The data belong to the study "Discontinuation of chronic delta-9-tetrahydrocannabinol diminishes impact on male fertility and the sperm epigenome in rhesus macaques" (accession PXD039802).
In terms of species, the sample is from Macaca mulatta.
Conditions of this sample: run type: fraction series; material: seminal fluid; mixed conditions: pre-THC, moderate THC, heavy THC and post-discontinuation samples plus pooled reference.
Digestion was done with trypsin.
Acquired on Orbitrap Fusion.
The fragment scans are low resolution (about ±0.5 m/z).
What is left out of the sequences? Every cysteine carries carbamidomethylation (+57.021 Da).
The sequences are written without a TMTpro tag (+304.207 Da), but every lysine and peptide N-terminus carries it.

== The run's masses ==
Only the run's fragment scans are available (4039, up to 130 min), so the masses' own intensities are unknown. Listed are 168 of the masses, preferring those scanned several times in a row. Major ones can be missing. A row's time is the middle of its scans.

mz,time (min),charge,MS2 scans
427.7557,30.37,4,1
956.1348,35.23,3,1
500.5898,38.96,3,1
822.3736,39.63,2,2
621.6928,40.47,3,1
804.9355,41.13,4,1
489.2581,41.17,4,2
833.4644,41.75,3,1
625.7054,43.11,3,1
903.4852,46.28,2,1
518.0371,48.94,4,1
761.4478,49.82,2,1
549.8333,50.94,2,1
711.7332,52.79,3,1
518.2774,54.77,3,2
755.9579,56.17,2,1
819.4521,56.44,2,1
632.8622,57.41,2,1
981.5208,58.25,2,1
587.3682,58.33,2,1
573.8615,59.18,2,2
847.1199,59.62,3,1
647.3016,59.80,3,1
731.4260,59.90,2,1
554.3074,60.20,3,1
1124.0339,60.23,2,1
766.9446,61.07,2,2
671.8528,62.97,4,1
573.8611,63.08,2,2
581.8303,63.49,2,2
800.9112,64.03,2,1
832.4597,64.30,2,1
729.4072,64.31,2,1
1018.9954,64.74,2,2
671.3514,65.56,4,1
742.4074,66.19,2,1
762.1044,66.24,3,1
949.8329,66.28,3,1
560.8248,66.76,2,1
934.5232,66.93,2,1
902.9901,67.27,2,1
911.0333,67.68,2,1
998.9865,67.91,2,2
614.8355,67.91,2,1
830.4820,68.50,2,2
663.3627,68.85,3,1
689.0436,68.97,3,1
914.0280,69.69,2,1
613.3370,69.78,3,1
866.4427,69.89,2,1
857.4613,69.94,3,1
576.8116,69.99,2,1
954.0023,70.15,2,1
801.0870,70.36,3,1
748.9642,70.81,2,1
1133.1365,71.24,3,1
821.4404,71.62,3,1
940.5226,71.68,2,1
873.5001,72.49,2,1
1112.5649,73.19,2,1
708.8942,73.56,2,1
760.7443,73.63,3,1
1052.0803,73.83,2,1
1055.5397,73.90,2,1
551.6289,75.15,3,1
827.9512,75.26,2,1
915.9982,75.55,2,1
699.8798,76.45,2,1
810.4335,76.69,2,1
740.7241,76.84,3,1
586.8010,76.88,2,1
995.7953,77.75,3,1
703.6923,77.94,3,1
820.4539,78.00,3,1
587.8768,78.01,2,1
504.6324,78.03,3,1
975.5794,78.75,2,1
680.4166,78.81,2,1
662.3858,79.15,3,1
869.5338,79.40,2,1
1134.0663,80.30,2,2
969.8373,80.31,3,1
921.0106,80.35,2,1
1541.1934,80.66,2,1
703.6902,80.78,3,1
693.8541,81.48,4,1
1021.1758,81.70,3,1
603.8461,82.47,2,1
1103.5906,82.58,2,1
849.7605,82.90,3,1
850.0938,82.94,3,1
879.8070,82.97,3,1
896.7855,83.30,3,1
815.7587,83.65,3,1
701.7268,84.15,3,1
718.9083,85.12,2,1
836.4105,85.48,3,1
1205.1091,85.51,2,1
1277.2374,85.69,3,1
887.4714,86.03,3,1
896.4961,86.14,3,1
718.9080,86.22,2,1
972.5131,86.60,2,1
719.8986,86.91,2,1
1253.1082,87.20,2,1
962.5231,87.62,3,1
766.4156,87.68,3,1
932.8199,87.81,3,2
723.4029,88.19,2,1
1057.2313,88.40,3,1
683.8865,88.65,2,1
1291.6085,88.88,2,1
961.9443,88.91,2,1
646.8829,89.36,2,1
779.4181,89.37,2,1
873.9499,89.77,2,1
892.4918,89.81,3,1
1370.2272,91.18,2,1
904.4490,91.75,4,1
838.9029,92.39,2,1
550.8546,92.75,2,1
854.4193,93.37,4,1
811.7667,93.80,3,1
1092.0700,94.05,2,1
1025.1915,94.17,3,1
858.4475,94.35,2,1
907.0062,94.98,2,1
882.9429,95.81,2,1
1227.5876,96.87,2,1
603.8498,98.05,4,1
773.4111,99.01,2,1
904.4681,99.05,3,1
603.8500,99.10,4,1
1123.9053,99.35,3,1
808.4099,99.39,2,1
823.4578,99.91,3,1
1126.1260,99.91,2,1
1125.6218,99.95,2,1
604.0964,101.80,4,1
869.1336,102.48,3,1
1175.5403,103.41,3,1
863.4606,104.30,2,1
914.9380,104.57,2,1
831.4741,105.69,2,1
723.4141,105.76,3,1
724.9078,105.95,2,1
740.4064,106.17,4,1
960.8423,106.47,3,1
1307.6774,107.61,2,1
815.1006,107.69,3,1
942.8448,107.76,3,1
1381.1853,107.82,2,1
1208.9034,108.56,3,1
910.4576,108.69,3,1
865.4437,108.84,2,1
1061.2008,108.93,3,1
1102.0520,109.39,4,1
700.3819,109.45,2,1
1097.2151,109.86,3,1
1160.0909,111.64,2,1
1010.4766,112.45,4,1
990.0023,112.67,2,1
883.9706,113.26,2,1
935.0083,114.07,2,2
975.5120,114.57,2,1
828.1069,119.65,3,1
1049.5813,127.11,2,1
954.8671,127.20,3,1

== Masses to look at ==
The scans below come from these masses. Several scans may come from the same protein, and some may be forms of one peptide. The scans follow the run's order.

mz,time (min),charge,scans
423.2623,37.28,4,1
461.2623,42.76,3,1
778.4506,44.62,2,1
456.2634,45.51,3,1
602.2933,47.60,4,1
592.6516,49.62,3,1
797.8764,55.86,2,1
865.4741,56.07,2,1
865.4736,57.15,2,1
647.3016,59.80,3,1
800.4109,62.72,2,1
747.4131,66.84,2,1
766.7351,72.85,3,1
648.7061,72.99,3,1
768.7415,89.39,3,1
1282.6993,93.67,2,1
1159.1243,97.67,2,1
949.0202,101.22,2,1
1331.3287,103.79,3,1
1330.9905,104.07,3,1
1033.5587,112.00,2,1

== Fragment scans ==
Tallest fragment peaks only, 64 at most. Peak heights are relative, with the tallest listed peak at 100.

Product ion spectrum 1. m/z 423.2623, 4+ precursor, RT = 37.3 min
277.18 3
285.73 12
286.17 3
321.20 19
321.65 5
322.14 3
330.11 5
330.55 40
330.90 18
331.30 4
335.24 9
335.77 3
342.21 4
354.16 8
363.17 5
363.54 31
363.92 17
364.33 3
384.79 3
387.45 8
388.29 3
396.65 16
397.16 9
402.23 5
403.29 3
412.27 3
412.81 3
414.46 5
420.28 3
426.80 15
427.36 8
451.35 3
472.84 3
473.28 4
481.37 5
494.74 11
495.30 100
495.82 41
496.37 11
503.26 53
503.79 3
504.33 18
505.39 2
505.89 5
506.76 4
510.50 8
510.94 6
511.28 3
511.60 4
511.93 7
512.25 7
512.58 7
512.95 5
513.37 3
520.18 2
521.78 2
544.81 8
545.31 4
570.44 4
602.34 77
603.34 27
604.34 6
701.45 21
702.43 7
Top candidate: DKHVVTQVR (0.99)
Source protein: Cathepsin O (CTSO, F6RB51)
Matched peaks: b_4+++ 363.54; y_3 402.23; b_2++ 426.80; b_3++ 495.30; y_4 503.26; b_4++ 544.81; y_5 602.34; y_5 isotope 603.34; y_6 701.45; y_6 isotope 702.43

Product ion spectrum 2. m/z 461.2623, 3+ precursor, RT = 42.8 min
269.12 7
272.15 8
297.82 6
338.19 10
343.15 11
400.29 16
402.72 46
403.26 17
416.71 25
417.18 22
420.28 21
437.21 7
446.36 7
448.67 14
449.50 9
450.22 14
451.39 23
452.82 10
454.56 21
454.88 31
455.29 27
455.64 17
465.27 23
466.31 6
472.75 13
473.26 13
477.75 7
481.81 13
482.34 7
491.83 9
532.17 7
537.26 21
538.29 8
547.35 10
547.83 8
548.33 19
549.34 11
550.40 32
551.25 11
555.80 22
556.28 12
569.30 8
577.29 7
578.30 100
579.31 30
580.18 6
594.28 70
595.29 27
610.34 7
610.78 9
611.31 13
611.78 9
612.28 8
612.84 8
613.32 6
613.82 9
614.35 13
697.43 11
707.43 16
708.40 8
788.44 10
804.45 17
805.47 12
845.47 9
Top candidate: ESPGIGPAPPR (0.25); else something else (0.75)
Source protein: Dishevelled binding antagonist of beta catenin 1 (DACT1, F6QLT3), if the peptide is right
Matched peaks: y_5++ 269.12; y_2 272.15; y_6++ 297.82; y_5 537.26; y_5 isotope 538.29; b_9++ 555.80; y_6-NH3 577.29; y_6 594.28; y_6 isotope 595.29; y_7 707.43; y_7 isotope 708.40; b_5 788.44; b_6 845.47

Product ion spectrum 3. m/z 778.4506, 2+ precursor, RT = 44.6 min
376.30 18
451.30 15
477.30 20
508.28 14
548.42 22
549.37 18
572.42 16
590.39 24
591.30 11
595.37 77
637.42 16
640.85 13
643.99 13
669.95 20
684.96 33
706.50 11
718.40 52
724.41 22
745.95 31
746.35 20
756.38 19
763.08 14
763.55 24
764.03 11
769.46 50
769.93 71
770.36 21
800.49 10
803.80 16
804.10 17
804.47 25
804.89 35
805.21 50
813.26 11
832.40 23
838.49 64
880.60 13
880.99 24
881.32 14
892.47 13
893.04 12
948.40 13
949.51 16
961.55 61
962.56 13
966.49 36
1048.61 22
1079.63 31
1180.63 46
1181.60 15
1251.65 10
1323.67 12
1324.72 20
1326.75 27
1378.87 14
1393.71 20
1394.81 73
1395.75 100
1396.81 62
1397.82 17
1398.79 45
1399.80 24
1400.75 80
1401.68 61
Top candidate: no peptide assigned

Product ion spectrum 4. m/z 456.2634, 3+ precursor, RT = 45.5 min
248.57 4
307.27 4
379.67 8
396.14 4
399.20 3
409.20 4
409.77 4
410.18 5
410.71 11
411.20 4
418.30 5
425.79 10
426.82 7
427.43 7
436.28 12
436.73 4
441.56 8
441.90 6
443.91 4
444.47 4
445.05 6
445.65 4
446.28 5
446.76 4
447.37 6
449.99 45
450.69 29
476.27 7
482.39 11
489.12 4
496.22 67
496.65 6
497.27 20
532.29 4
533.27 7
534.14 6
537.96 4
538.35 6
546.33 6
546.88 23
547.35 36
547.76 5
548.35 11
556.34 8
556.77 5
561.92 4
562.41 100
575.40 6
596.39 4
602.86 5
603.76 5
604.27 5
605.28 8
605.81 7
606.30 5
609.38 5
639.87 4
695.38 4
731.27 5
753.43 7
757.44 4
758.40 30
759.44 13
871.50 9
Top candidate: IEPNLPSHR (0.99)
Source protein: Dipeptidyl peptidase 4 (DPP4, F6VRB0)
Matched peaks: y_4++ 248.57; b_4++ 379.67; y_3 399.20; y_7++ 410.71; b_1 418.30; b_5++ 436.28; y_4 496.22; b_2 547.35; y_5 609.38; b_4 758.40; b_4 isotope 759.44; b_5 871.50

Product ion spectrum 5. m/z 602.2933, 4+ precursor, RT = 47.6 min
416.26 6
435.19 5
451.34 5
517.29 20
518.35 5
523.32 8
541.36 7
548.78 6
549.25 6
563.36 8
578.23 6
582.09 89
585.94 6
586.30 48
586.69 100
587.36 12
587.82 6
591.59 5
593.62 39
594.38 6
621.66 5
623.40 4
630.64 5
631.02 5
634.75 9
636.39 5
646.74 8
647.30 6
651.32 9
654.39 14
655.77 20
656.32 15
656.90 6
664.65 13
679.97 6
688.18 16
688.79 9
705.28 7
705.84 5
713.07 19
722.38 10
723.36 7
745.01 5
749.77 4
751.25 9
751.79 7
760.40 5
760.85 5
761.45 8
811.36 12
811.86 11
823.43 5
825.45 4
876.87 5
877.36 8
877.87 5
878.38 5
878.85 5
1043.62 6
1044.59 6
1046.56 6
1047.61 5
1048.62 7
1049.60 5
Top candidate: AFQAM(+15.99)QVHCNNMHTLGAR (0.99)
Source protein: Epithelial discoidin domain-containing receptor 1 (DDR1, F7BW77)
Matched peaks: y_4 416.26; y_5 517.29; y_5 isotope 518.35; b_2 523.32; y_15+++ 586.30; a_3 623.40; b_3 651.32; y_6 654.39; y_11++ 655.77; b_14+++ 664.65; b_9-NH3++ or b_9-H2O++ 688.79; b_4 722.38; b_11++ 811.36; b_12++ 877.36

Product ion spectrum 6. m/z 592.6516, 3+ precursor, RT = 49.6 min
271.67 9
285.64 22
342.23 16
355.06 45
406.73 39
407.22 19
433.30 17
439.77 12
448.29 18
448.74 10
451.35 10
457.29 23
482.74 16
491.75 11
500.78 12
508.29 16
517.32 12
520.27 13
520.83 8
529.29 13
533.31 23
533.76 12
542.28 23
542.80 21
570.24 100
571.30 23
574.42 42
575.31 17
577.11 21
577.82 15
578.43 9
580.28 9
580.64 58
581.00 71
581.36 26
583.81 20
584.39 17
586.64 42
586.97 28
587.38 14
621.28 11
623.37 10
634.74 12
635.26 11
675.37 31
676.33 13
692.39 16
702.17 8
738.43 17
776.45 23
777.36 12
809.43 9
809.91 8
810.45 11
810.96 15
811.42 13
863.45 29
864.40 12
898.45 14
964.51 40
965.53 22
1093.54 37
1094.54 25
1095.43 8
Top candidate: QHIETSTTGWVGR (0.99)
Source protein: Dipeptidyl peptidase 4 (DPP4, F6VRB0)
Matched peaks: b_2++ 285.64; b_3++ 342.23; b_4++ 406.73; b_1 433.30; b_5++ 457.29; y_9++ 482.74; b_6++ 500.78; y_4 517.32; b_7-H2O++ or a_2 542.28; b_2 570.24; b_2 isotope 571.30; y_5 574.42; y_5 isotope 575.31; p-H2O+++ 586.64; y_6 675.37; y_6 isotope 676.33; y_7 776.45; y_7 isotope 777.36; y_8 863.45; y_8 isotope 864.40; y_9 964.51; y_9 isotope 965.53; y_10 1093.54; y_10 isotope 1094.54

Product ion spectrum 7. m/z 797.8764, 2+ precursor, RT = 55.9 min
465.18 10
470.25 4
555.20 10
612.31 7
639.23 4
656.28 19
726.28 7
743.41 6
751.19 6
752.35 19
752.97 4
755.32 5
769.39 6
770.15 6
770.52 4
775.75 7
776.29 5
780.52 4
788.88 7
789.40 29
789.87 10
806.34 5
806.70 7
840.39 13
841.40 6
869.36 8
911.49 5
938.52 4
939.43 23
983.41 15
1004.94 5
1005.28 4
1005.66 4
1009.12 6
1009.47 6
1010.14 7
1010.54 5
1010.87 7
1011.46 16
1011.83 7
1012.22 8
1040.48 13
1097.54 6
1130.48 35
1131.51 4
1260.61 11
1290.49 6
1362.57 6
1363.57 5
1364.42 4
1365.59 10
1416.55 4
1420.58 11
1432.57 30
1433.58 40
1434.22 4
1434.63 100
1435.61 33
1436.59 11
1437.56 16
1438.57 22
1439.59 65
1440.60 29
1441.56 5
Top candidate: CFNNVTGYCR (0.99)
Source protein: Beta-defensin (EGK_02552, A0A8J8XVF9)
Matched peaks: b_1 465.18; y_4 555.20; b_2 612.31; y_5-NH3 639.23; y_5 656.28; b_3 726.28; y_6 755.32; p-H2O++ 788.88; b_4 840.39; b_4 isotope 841.40; y_7 869.36; a_5 911.49; b_5 939.43; y_8 983.41; b_6 1040.48; b_7 1097.54; y_9 1130.48; y_9 isotope 1131.51; b_8 1260.61; b_9 1420.58

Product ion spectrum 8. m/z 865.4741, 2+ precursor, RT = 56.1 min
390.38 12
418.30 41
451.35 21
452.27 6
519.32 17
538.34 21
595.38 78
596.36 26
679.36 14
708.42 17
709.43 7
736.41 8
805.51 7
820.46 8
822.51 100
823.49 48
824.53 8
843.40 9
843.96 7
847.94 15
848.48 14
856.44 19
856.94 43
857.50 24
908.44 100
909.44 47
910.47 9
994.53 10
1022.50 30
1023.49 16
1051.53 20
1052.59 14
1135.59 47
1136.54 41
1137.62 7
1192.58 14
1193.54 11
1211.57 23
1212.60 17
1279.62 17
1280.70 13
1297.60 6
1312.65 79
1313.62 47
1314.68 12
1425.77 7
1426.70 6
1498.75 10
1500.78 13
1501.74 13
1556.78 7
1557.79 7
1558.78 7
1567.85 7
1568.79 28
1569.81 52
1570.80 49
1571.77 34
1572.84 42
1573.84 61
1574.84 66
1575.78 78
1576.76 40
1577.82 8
Top candidate: ITCGGDNIGSK (0.98)
Source protein: Anti-quaternary epitope monoclonal antibody light chain (F1D888)
Matched peaks: a_1 390.38; b_1 418.30; y_1 451.35; y_1 isotope 452.27; b_2 519.32; y_2 538.34; y_3 595.38; y_3 isotope 596.36; b_3 679.36; y_4 708.42; y_4 isotope 709.43; b_4 736.41; y_5-NH3 805.51; y_5 822.51; y_5 isotope 823.49; p-H2O++ 856.94; b_6 908.44; b_6 isotope 909.44; y_7 994.53; b_7 1022.50; b_7 isotope 1023.49; y_8 1051.53; y_8 isotope 1052.59; b_8 1135.59; b_8 isotope 1136.54; b_9 1192.58; b_9 isotope 1193.54; y_9 1211.57; y_9 isotope 1212.60; b_10 1279.62; b_10 isotope 1280.70; y_10 1312.65; y_10 isotope 1313.62

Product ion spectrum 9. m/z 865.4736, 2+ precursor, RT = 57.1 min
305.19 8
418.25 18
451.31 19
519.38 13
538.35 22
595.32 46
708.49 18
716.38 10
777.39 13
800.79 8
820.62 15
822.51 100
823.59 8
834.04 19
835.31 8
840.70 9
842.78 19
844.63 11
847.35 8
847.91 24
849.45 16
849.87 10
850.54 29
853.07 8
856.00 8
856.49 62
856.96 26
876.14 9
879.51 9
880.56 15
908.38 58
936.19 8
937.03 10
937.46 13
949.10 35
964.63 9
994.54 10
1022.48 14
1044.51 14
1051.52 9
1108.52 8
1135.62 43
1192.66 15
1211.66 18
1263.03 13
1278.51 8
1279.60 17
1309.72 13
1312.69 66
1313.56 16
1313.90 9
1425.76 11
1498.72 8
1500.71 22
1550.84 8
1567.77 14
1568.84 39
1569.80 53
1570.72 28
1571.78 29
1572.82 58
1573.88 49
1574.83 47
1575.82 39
Same precursor as scan 8. Shared peaks include scan 8's y_2, y_3, y_4, y_5, y_7, y_8, y_9 and y_10.
Top candidate: ITCGGDNIGSK (0.98)
Source protein: Anti-quaternary epitope monoclonal antibody light chain (F1D888)
Matched peaks: b_1 418.25; y_1 451.31; b_2 519.38; y_2 538.35; y_3 595.32; y_4 708.49; y_5 822.51; y_5 isotope 823.59; p-H2O++ 856.49; b_6 908.38; y_6 937.46; y_7 994.54; b_7 1022.48; y_8 1051.52; b_8 1135.62; b_9 1192.66; y_9 1211.66; b_10 1279.60; y_10 1312.69; y_10 isotope 1313.56

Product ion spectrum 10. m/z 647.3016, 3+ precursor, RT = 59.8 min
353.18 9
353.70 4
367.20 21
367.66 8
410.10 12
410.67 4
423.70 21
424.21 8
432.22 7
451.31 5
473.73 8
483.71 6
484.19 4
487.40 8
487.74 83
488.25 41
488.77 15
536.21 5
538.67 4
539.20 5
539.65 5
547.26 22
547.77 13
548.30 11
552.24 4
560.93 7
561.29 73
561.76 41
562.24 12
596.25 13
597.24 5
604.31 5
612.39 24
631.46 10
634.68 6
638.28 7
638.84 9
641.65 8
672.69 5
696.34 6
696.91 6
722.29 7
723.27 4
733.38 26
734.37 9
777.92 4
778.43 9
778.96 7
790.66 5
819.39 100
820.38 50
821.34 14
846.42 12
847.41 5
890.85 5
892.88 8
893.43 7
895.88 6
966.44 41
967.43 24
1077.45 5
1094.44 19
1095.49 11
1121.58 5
Top candidate: MCHLQFPGENCSR (0.99)
Source protein: UPAR/Ly6 domain-containing protein (EGK_07063, G7NCX2)
Matched peaks: b_3++ 367.20; y_7++ 410.10; b_4++ 423.70; y_8++ 483.71; b_5++ 487.74; y_4 536.21; y_9++ 547.77; b_6++ 561.29; b_2 596.25; b_2 isotope 597.24; y_10++ 604.31; b_8++ 638.28; p-H2O+++ 641.65; y_6 722.29; y_6 isotope 723.27; b_3 733.38; b_3 isotope 734.37; y_7 819.39; y_7 isotope 820.38; b_4 846.42; b_4 isotope 847.41; y_8 966.44; y_8 isotope 967.43; y_9-NH3 1077.45; y_9 1094.44; y_9 isotope 1095.49; b_6 1121.58

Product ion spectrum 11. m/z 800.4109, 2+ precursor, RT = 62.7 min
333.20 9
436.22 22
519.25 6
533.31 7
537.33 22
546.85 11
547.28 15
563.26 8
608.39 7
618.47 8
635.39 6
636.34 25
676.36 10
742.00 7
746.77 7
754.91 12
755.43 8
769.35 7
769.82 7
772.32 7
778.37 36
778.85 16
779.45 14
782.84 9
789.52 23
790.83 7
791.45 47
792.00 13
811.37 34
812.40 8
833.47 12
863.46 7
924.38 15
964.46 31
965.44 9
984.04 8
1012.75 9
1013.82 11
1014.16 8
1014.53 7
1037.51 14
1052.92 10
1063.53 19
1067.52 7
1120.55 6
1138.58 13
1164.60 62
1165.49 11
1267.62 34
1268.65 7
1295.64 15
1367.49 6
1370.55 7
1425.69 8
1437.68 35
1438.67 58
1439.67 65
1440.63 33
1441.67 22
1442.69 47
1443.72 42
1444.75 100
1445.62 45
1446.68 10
Top candidate: MTVCQLTEGTR (0.99)
Source protein: Ribonuclease A-domain domain-containing protein (EGK_17949, G7MWR0)
Matched peaks: y_3 333.20; b_1 436.22; b_2-H2O 519.25; b_2 537.33; y_5 563.26; a_3 608.39; b_3-H2O 618.47; b_3 636.34; y_6 676.36; b_4-H2O 778.37; p-H2O++ 791.45; b_5 924.38; y_8 964.46; y_8 isotope 965.44; b_6 1037.51; y_9 1063.53; b_7-H2O 1120.55; b_7 1138.58; y_10 1164.60; y_10 isotope 1165.49; b_8 1267.62; b_8 isotope 1268.65; b_10 1425.69

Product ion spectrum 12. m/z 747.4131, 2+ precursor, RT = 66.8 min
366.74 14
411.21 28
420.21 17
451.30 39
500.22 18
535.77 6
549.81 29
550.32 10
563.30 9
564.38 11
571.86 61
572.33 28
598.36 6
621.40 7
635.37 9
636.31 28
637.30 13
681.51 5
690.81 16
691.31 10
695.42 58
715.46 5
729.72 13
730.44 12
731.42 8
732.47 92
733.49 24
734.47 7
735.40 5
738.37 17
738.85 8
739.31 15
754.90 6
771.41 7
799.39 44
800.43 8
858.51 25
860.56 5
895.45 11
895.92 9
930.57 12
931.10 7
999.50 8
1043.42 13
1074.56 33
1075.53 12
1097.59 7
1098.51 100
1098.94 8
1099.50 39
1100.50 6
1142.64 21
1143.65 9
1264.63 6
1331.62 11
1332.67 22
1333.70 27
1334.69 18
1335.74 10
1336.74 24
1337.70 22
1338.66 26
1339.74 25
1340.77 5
Top candidate: DSEYPFK (0.98)
Source protein: Cathepsin O (CTSO, F6RB51)
Matched peaks: b_1 420.21; y_1 451.30; y_2 598.36; b_3 636.31; b_3 isotope 637.30; y_3 695.42; p-H2O++ 738.37; a_4 771.41; b_4 799.39; b_4 isotope 800.43; y_4 858.51; b_6 1043.42; y_6 1074.56; y_6 isotope 1075.53

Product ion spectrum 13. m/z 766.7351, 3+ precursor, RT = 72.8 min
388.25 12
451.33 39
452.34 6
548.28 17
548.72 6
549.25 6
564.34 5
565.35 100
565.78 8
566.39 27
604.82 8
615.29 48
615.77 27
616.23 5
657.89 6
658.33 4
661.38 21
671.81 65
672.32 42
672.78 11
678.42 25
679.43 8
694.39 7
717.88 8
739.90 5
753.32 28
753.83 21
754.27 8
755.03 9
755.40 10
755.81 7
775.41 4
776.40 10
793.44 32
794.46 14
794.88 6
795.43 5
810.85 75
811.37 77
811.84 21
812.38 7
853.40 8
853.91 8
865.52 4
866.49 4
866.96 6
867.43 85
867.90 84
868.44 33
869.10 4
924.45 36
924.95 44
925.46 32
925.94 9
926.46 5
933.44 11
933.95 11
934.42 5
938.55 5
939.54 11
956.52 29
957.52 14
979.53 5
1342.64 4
Top candidate: HSYTASYDIYDLNK (0.99)
Source protein: Dipeptidyl peptidase 4 (DPP4, F6VRB0)
Matched peaks: y_1 451.33; y_1 isotope 452.34; y_2-NH3 548.28; b_7-H2O++ 548.72; y_2 565.35; b_8++ 615.29; y_3-NH3 661.38; b_9++ 671.81; y_3 678.42; y_3 isotope 679.43; y_9++ 717.88; b_10++ or y_10++ 753.32; y_4-NH3 or b_4-NH3 776.40; y_4 or b_4 793.44; y_11-H2O++ 794.88; b_11++ 811.37; b_12++ 867.43; b_13++ 924.45; b_6-H2O 933.44; y_5-H2O 938.55; y_5-NH3 939.54; y_5 956.52; y_5 isotope 957.52; b_9 1342.64

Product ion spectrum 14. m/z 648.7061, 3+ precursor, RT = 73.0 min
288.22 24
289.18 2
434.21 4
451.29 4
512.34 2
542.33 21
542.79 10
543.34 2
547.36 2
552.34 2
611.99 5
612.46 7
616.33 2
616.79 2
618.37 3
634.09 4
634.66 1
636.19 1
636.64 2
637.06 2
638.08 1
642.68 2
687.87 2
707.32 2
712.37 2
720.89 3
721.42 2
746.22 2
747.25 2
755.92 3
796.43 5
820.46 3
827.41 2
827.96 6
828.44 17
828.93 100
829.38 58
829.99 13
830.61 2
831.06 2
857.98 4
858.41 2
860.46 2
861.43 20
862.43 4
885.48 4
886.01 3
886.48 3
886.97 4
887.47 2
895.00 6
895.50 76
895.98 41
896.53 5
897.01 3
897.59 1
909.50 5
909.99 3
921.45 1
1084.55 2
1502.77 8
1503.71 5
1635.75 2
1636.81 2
Top candidate: EIAQDFKTDLR (0.95)
Source protein: H3.3 histone B (H3-3B, A0A5F7Z968)
Matched peaks: y_2 288.22; b_1 434.21; y_6++ 542.33; b_2 547.36; b_3 618.37; b_7++ 720.89; b_4 746.22; y_10++ 755.92; b_9++ 828.93; b_5 861.43; b_5 isotope 862.43; b_10++ 885.48

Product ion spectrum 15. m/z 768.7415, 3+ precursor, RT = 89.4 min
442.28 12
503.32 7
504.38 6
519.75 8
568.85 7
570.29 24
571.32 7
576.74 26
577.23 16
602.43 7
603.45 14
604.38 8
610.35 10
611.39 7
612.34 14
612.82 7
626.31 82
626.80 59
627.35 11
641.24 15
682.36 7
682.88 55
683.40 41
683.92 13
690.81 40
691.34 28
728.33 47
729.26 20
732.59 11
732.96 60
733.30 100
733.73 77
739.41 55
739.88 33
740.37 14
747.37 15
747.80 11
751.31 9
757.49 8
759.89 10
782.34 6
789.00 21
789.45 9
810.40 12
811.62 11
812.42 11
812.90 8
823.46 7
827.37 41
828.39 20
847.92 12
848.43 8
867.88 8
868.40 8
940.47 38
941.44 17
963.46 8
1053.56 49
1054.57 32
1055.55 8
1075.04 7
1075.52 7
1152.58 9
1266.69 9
Top candidate: HQPDQQNVLLVSFDGFR (0.99)
Source protein: Ectonucleotide pyrophosphatase/phosphodiesterase family member 5 (ENPP5, G7MPH5)
Matched peaks: b_1 442.28; b_6++ 519.75; b_2 570.29; b_2 isotope 571.32; b_7++ or y_10++ 576.74; b_8++ 626.31; y_5 641.24; b_9++ 682.88; y_6 728.33; y_6 isotope 729.26; b_10++ 739.41; b_4 782.34; b_11++ 789.00; y_7-NH3 or y_14-H2O++ 810.40; b_12-H2O++ 823.46; y_7 827.37; y_7 isotope 828.39; y_15++ 868.40; y_8 940.47; y_8 isotope 941.44; b_14++ 963.46; y_9 1053.56; y_9 isotope 1054.57; b_7 or y_10 1152.58; y_11 1266.69

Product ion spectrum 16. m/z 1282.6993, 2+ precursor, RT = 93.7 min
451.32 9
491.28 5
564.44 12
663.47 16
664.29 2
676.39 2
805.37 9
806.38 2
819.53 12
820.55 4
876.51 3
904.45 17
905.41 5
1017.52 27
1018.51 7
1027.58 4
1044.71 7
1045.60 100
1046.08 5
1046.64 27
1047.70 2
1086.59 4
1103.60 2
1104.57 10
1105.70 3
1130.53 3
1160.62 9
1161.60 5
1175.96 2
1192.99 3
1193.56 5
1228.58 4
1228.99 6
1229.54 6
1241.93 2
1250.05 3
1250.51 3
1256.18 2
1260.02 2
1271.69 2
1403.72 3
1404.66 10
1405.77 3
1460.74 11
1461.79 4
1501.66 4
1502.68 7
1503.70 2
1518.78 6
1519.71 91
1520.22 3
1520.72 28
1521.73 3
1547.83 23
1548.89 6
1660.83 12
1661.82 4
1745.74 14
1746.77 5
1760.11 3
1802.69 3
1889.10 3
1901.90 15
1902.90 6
Top candidate: WGQEVISGNEDPEGVVLK (0.99)
Source protein: Epithelial discoidin domain-containing receptor 1 (DDR1, F7BW77)
Matched peaks: y_1 451.32; b_1 491.28; y_2 564.44; y_3 663.47; y_3 isotope 664.29; b_3 676.39; b_4 805.37; b_4 isotope 806.38; y_5 819.53; y_5 isotope 820.55; a_5 876.51; b_5 904.45; b_5 isotope 905.41; b_6 1017.52; b_6 isotope 1018.51; y_7-H2O 1027.58; y_7 1045.60; b_7-H2O 1086.59; b_7 1104.57; b_7 isotope 1105.70; y_8 1160.62; b_8 1161.60; y_9-H2O 1271.69; y_10 1403.72; b_10 1404.66; b_10 isotope 1405.77; y_11 1460.74; y_11 isotope 1461.79; b_11-H2O 1501.66; b_11-NH3 1502.68; b_11-NH3 isotope 1503.70; b_11 1519.71; y_12 1547.83; y_12 isotope 1548.89; y_13 1660.83; y_13 isotope 1661.82; b_13 1745.74; b_13 isotope 1746.77; b_14 1802.69; y_15 1889.10; b_15 1901.90; b_15 isotope 1902.90

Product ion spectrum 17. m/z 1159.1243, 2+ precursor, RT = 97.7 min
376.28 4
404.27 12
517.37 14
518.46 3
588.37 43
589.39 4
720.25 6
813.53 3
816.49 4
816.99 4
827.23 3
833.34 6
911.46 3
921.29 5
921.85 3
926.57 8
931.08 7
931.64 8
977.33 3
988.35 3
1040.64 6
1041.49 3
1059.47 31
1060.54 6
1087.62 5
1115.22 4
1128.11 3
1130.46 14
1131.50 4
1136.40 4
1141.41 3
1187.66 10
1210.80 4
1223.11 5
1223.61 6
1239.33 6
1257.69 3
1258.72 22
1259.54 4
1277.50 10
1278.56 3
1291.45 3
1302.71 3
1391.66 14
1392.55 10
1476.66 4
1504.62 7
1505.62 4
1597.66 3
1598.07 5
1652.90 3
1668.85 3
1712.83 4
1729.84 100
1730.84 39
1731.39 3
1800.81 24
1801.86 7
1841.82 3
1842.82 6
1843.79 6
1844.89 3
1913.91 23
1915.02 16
Top candidate: VLAPQINFAPEIASEEER (0.99)
Source protein: Ribosyldihydronicotinamide dehydrogenase [quinone] (NQO2, H9EXS0)
Matched peaks: a_1 376.28; b_1 404.27; b_2 517.37; b_2 isotope 518.46; b_3 588.37; b_3 isotope 589.39; y_6 720.25; b_5 813.53; y_14++ 816.99; y_7 833.34; b_6 926.57; b_7 1040.64; y_9 1059.47; y_9 isotope 1060.54; y_10 1130.46; y_10 isotope 1131.50; b_8 1187.66; b_9 1258.72; y_11 1277.50; y_11 isotope 1278.56; y_12 1391.66; y_12 isotope 1392.55; y_13 1504.62; y_13 isotope 1505.62; b_13 1668.85; y_15-NH3 1712.83; y_15 1729.84; y_15 isotope 1730.84; y_16 1800.81; y_16 isotope 1801.86; y_17 1913.91; y_17 isotope 1915.02

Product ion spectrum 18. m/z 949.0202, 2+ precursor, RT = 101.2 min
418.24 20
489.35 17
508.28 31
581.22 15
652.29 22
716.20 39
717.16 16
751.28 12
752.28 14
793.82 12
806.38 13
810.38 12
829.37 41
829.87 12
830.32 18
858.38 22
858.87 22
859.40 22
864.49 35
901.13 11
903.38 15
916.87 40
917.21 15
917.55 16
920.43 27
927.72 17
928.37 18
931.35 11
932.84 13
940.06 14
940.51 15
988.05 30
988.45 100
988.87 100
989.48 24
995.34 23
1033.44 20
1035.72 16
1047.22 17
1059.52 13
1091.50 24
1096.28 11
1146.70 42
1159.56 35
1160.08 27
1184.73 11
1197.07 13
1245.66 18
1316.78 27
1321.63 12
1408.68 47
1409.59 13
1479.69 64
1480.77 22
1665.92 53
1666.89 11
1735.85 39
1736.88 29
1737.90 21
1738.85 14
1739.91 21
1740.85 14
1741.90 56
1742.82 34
Top candidate: LASTENIIVASFDGR (0.99)
Source protein: Dipeptidyl peptidase 4 (DPP4, F6VRB0)
Matched peaks: b_1 418.24; b_2 489.35; y_5 581.22; y_6 652.29; y_7 751.28; b_5 806.38; y_8 864.49; b_6-NH3 903.38; b_6 920.43; p-H2O++ 940.06; b_7 1033.44; y_10 1091.50; b_8 1146.70; b_9 1245.66; b_10 1316.78; y_12 1321.63; y_13 1408.68; y_13 isotope 1409.59; y_14 1479.69; y_14 isotope 1480.77; b_13 1665.92; b_13 isotope 1666.89

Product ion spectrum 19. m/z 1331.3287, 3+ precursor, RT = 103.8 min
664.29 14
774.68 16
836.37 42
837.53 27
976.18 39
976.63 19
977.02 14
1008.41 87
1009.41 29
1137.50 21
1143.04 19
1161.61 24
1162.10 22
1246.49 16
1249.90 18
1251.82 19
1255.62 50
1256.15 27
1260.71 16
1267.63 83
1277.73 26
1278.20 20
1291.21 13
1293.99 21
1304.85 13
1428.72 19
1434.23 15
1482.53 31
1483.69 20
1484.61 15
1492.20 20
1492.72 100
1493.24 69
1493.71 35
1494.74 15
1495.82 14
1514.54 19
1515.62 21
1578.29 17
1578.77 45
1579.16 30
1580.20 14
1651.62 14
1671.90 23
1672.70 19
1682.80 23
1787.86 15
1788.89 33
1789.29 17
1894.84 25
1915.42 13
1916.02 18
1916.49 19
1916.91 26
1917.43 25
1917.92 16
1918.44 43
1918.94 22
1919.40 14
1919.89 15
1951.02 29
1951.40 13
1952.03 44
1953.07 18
Top candidate: LESSDGDGAWCPAGSVFPKEEEYLQ(+0.98)VDLQR (0.55); else LESSDGDGAWCPAGSVFPKEEEYLQVDLQ(+0.98)R (0.10); else LESSDGDGAWCPAGSVFPKEEEYLQVDLQR selected as M+1 (0.05); else something else (0.30)
Source protein: Epithelial discoidin domain-containing receptor 1 (DDR1, F7BW77), if the peptide is right
Matched peaks (best match): b_5 836.37; b_5 isotope 837.53; y_13++ or y_22+++ 976.63; b_7 1008.41; b_7 isotope 1009.41; y_16++ 1143.04; y_19++ 1255.62; y_21++ 1428.72; b_11 1482.53; b_11 isotope 1483.69; y_23++ 1492.72; y_25++ 1578.77; y_29++ 1787.86; b_27++ 1788.89; y_13 1952.03; y_13 isotope 1953.07

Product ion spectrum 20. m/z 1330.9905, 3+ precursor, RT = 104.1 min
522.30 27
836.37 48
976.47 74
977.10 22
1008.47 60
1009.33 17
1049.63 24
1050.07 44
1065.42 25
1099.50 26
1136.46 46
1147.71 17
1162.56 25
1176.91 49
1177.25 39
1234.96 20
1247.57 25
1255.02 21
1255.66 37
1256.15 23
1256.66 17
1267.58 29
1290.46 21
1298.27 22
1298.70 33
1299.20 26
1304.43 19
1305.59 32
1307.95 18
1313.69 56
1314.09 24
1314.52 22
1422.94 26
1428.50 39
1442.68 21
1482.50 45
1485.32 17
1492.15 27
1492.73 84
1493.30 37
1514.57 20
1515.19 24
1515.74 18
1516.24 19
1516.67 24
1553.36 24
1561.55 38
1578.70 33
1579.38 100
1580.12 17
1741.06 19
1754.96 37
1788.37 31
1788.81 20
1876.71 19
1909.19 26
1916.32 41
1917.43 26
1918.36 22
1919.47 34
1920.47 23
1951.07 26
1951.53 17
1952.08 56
Top candidate: LESSDGDGAWCPAGSVFPKEEEYLQVDLQR (0.90)
Source protein: Epithelial discoidin domain-containing receptor 1 (DDR1, F7BW77)
Matched peaks: b_5 836.37; y_22+++ or y_13++ 976.47; b_7 1008.47; b_7 isotope 1009.33; y_14++ 1049.63; b_8 1065.42; y_15++ 1099.50; b_9 1136.46; y_19++ 1255.66; b_10-H2O 1304.43; y_21++ 1428.50; b_11 1482.50; y_23++ 1492.73; b_12-H2O 1561.55; y_25++ 1578.70; b_27++ 1788.37; b_29++ 1909.19; y_13 1951.07

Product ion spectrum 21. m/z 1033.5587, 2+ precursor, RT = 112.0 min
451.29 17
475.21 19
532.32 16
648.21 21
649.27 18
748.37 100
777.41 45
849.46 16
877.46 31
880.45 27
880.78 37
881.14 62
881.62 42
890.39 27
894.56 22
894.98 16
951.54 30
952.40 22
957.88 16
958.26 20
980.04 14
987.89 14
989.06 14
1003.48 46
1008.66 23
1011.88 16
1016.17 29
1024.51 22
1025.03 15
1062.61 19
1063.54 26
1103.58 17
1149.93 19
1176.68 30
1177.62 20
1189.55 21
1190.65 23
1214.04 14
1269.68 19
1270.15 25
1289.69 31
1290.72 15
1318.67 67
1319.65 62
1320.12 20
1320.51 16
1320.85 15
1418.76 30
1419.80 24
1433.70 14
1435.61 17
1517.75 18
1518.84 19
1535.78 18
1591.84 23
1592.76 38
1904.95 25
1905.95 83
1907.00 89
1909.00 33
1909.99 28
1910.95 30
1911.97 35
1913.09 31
Top candidate: GLGTDESVLIEVLCTR (0.99)
Source protein: Annexin (ANXA13, A0A5F7ZE55)
Matched peaks: b_2 475.21; b_3 532.32; y_5 648.21; b_5 748.37; y_6 777.41; a_6 849.46; b_6 877.46; y_7 890.39; y_8 1003.48; p-H2O++ 1024.51; b_8 1063.54; b_9 1176.68; b_9 isotope 1177.62; y_10 1189.55; b_10 1289.69; b_10 isotope 1290.72; y_11 1318.67; y_11 isotope 1319.65; b_11 1418.76; b_11 isotope 1419.80; y_12 1433.70; b_12 or y_13-NH3 1517.75; y_14 1591.84

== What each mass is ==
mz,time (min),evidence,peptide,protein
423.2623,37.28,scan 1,DKHVVTQVR,CTSO
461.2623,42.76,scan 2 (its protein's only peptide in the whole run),ESPGIGPAPPR (only a guess),"DACT1, if the peptide is right (rests on one peptide)"
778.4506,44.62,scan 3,unlabelled,-
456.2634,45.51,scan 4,IEPNLPSHR,DPP4
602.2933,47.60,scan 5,AFQAM(+15.99)QVHCNNMHTLGAR,DDR1
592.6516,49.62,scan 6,QHIETSTTGWVGR,DPP4
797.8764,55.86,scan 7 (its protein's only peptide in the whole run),CFNNVTGYCR,Beta-defensin (A0A8J8XVF9) (rests on one peptide)
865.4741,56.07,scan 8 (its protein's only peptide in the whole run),ITCGGDNIGSK,Anti-quaternary epitope monoclonal antibody light chain (F1D888) (rests on one peptide)
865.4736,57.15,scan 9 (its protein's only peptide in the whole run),ITCGGDNIGSK,Anti-quaternary epitope monoclonal antibody light chain (F1D888) (rests on one peptide)
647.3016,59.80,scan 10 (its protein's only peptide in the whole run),MCHLQFPGENCSR,UPAR/Ly6 domain-containing protein (G7NCX2) (rests on one peptide)
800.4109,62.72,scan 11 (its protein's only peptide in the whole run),MTVCQLTEGTR,Ribonuclease A-domain domain-containing protein (G7MWR0) (rests on one peptide)
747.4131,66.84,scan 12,DSEYPFK,CTSO
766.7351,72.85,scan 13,HSYTASYDIYDLNK,DPP4
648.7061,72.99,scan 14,EIAQDFKTDLR,H3-3B
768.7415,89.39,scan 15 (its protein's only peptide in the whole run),HQPDQQNVLLVSFDGFR,ENPP5 (rests on one peptide)
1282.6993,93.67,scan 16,WGQEVISGNEDPEGVVLK,DDR1
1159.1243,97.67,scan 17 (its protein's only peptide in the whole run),VLAPQINFAPEIASEEER,NQO2 (rests on one peptide)
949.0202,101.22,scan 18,LASTENIIVASFDGR,DPP4
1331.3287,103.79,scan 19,LESSDGDGAWCPAGSVFPKEEEYLQ(+0.98)VDLQR (uncertain),"DDR1, if the peptide is right"
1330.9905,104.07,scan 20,LESSDGDGAWCPAGSVFPKEEEYLQVDLQR,DDR1
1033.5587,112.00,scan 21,GLGTDESVLIEVLCTR,ANXA13

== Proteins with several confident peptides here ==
- Scans 1 and 12: 2 peptides of Cathepsin O (CTSO, F6RB51). These scans cover residues 116-124 and 192-198 of its 321 residues.
- Scans 4, 6, 13 and 18: 4 peptides of Dipeptidyl peptidase 4 (DPP4, F6VRB0). These scans cover residues 126-139, 176-184, 344-356 and 567-581 of its 766 residues.
- Scans 5, 16 and 20: 3 peptides of Epithelial discoidin domain-containing receptor 1 (DDR1, F7BW77). These scans cover residues 90-119, 162-179 and 305-322 of its 939 residues. Scan 19 may belong here too.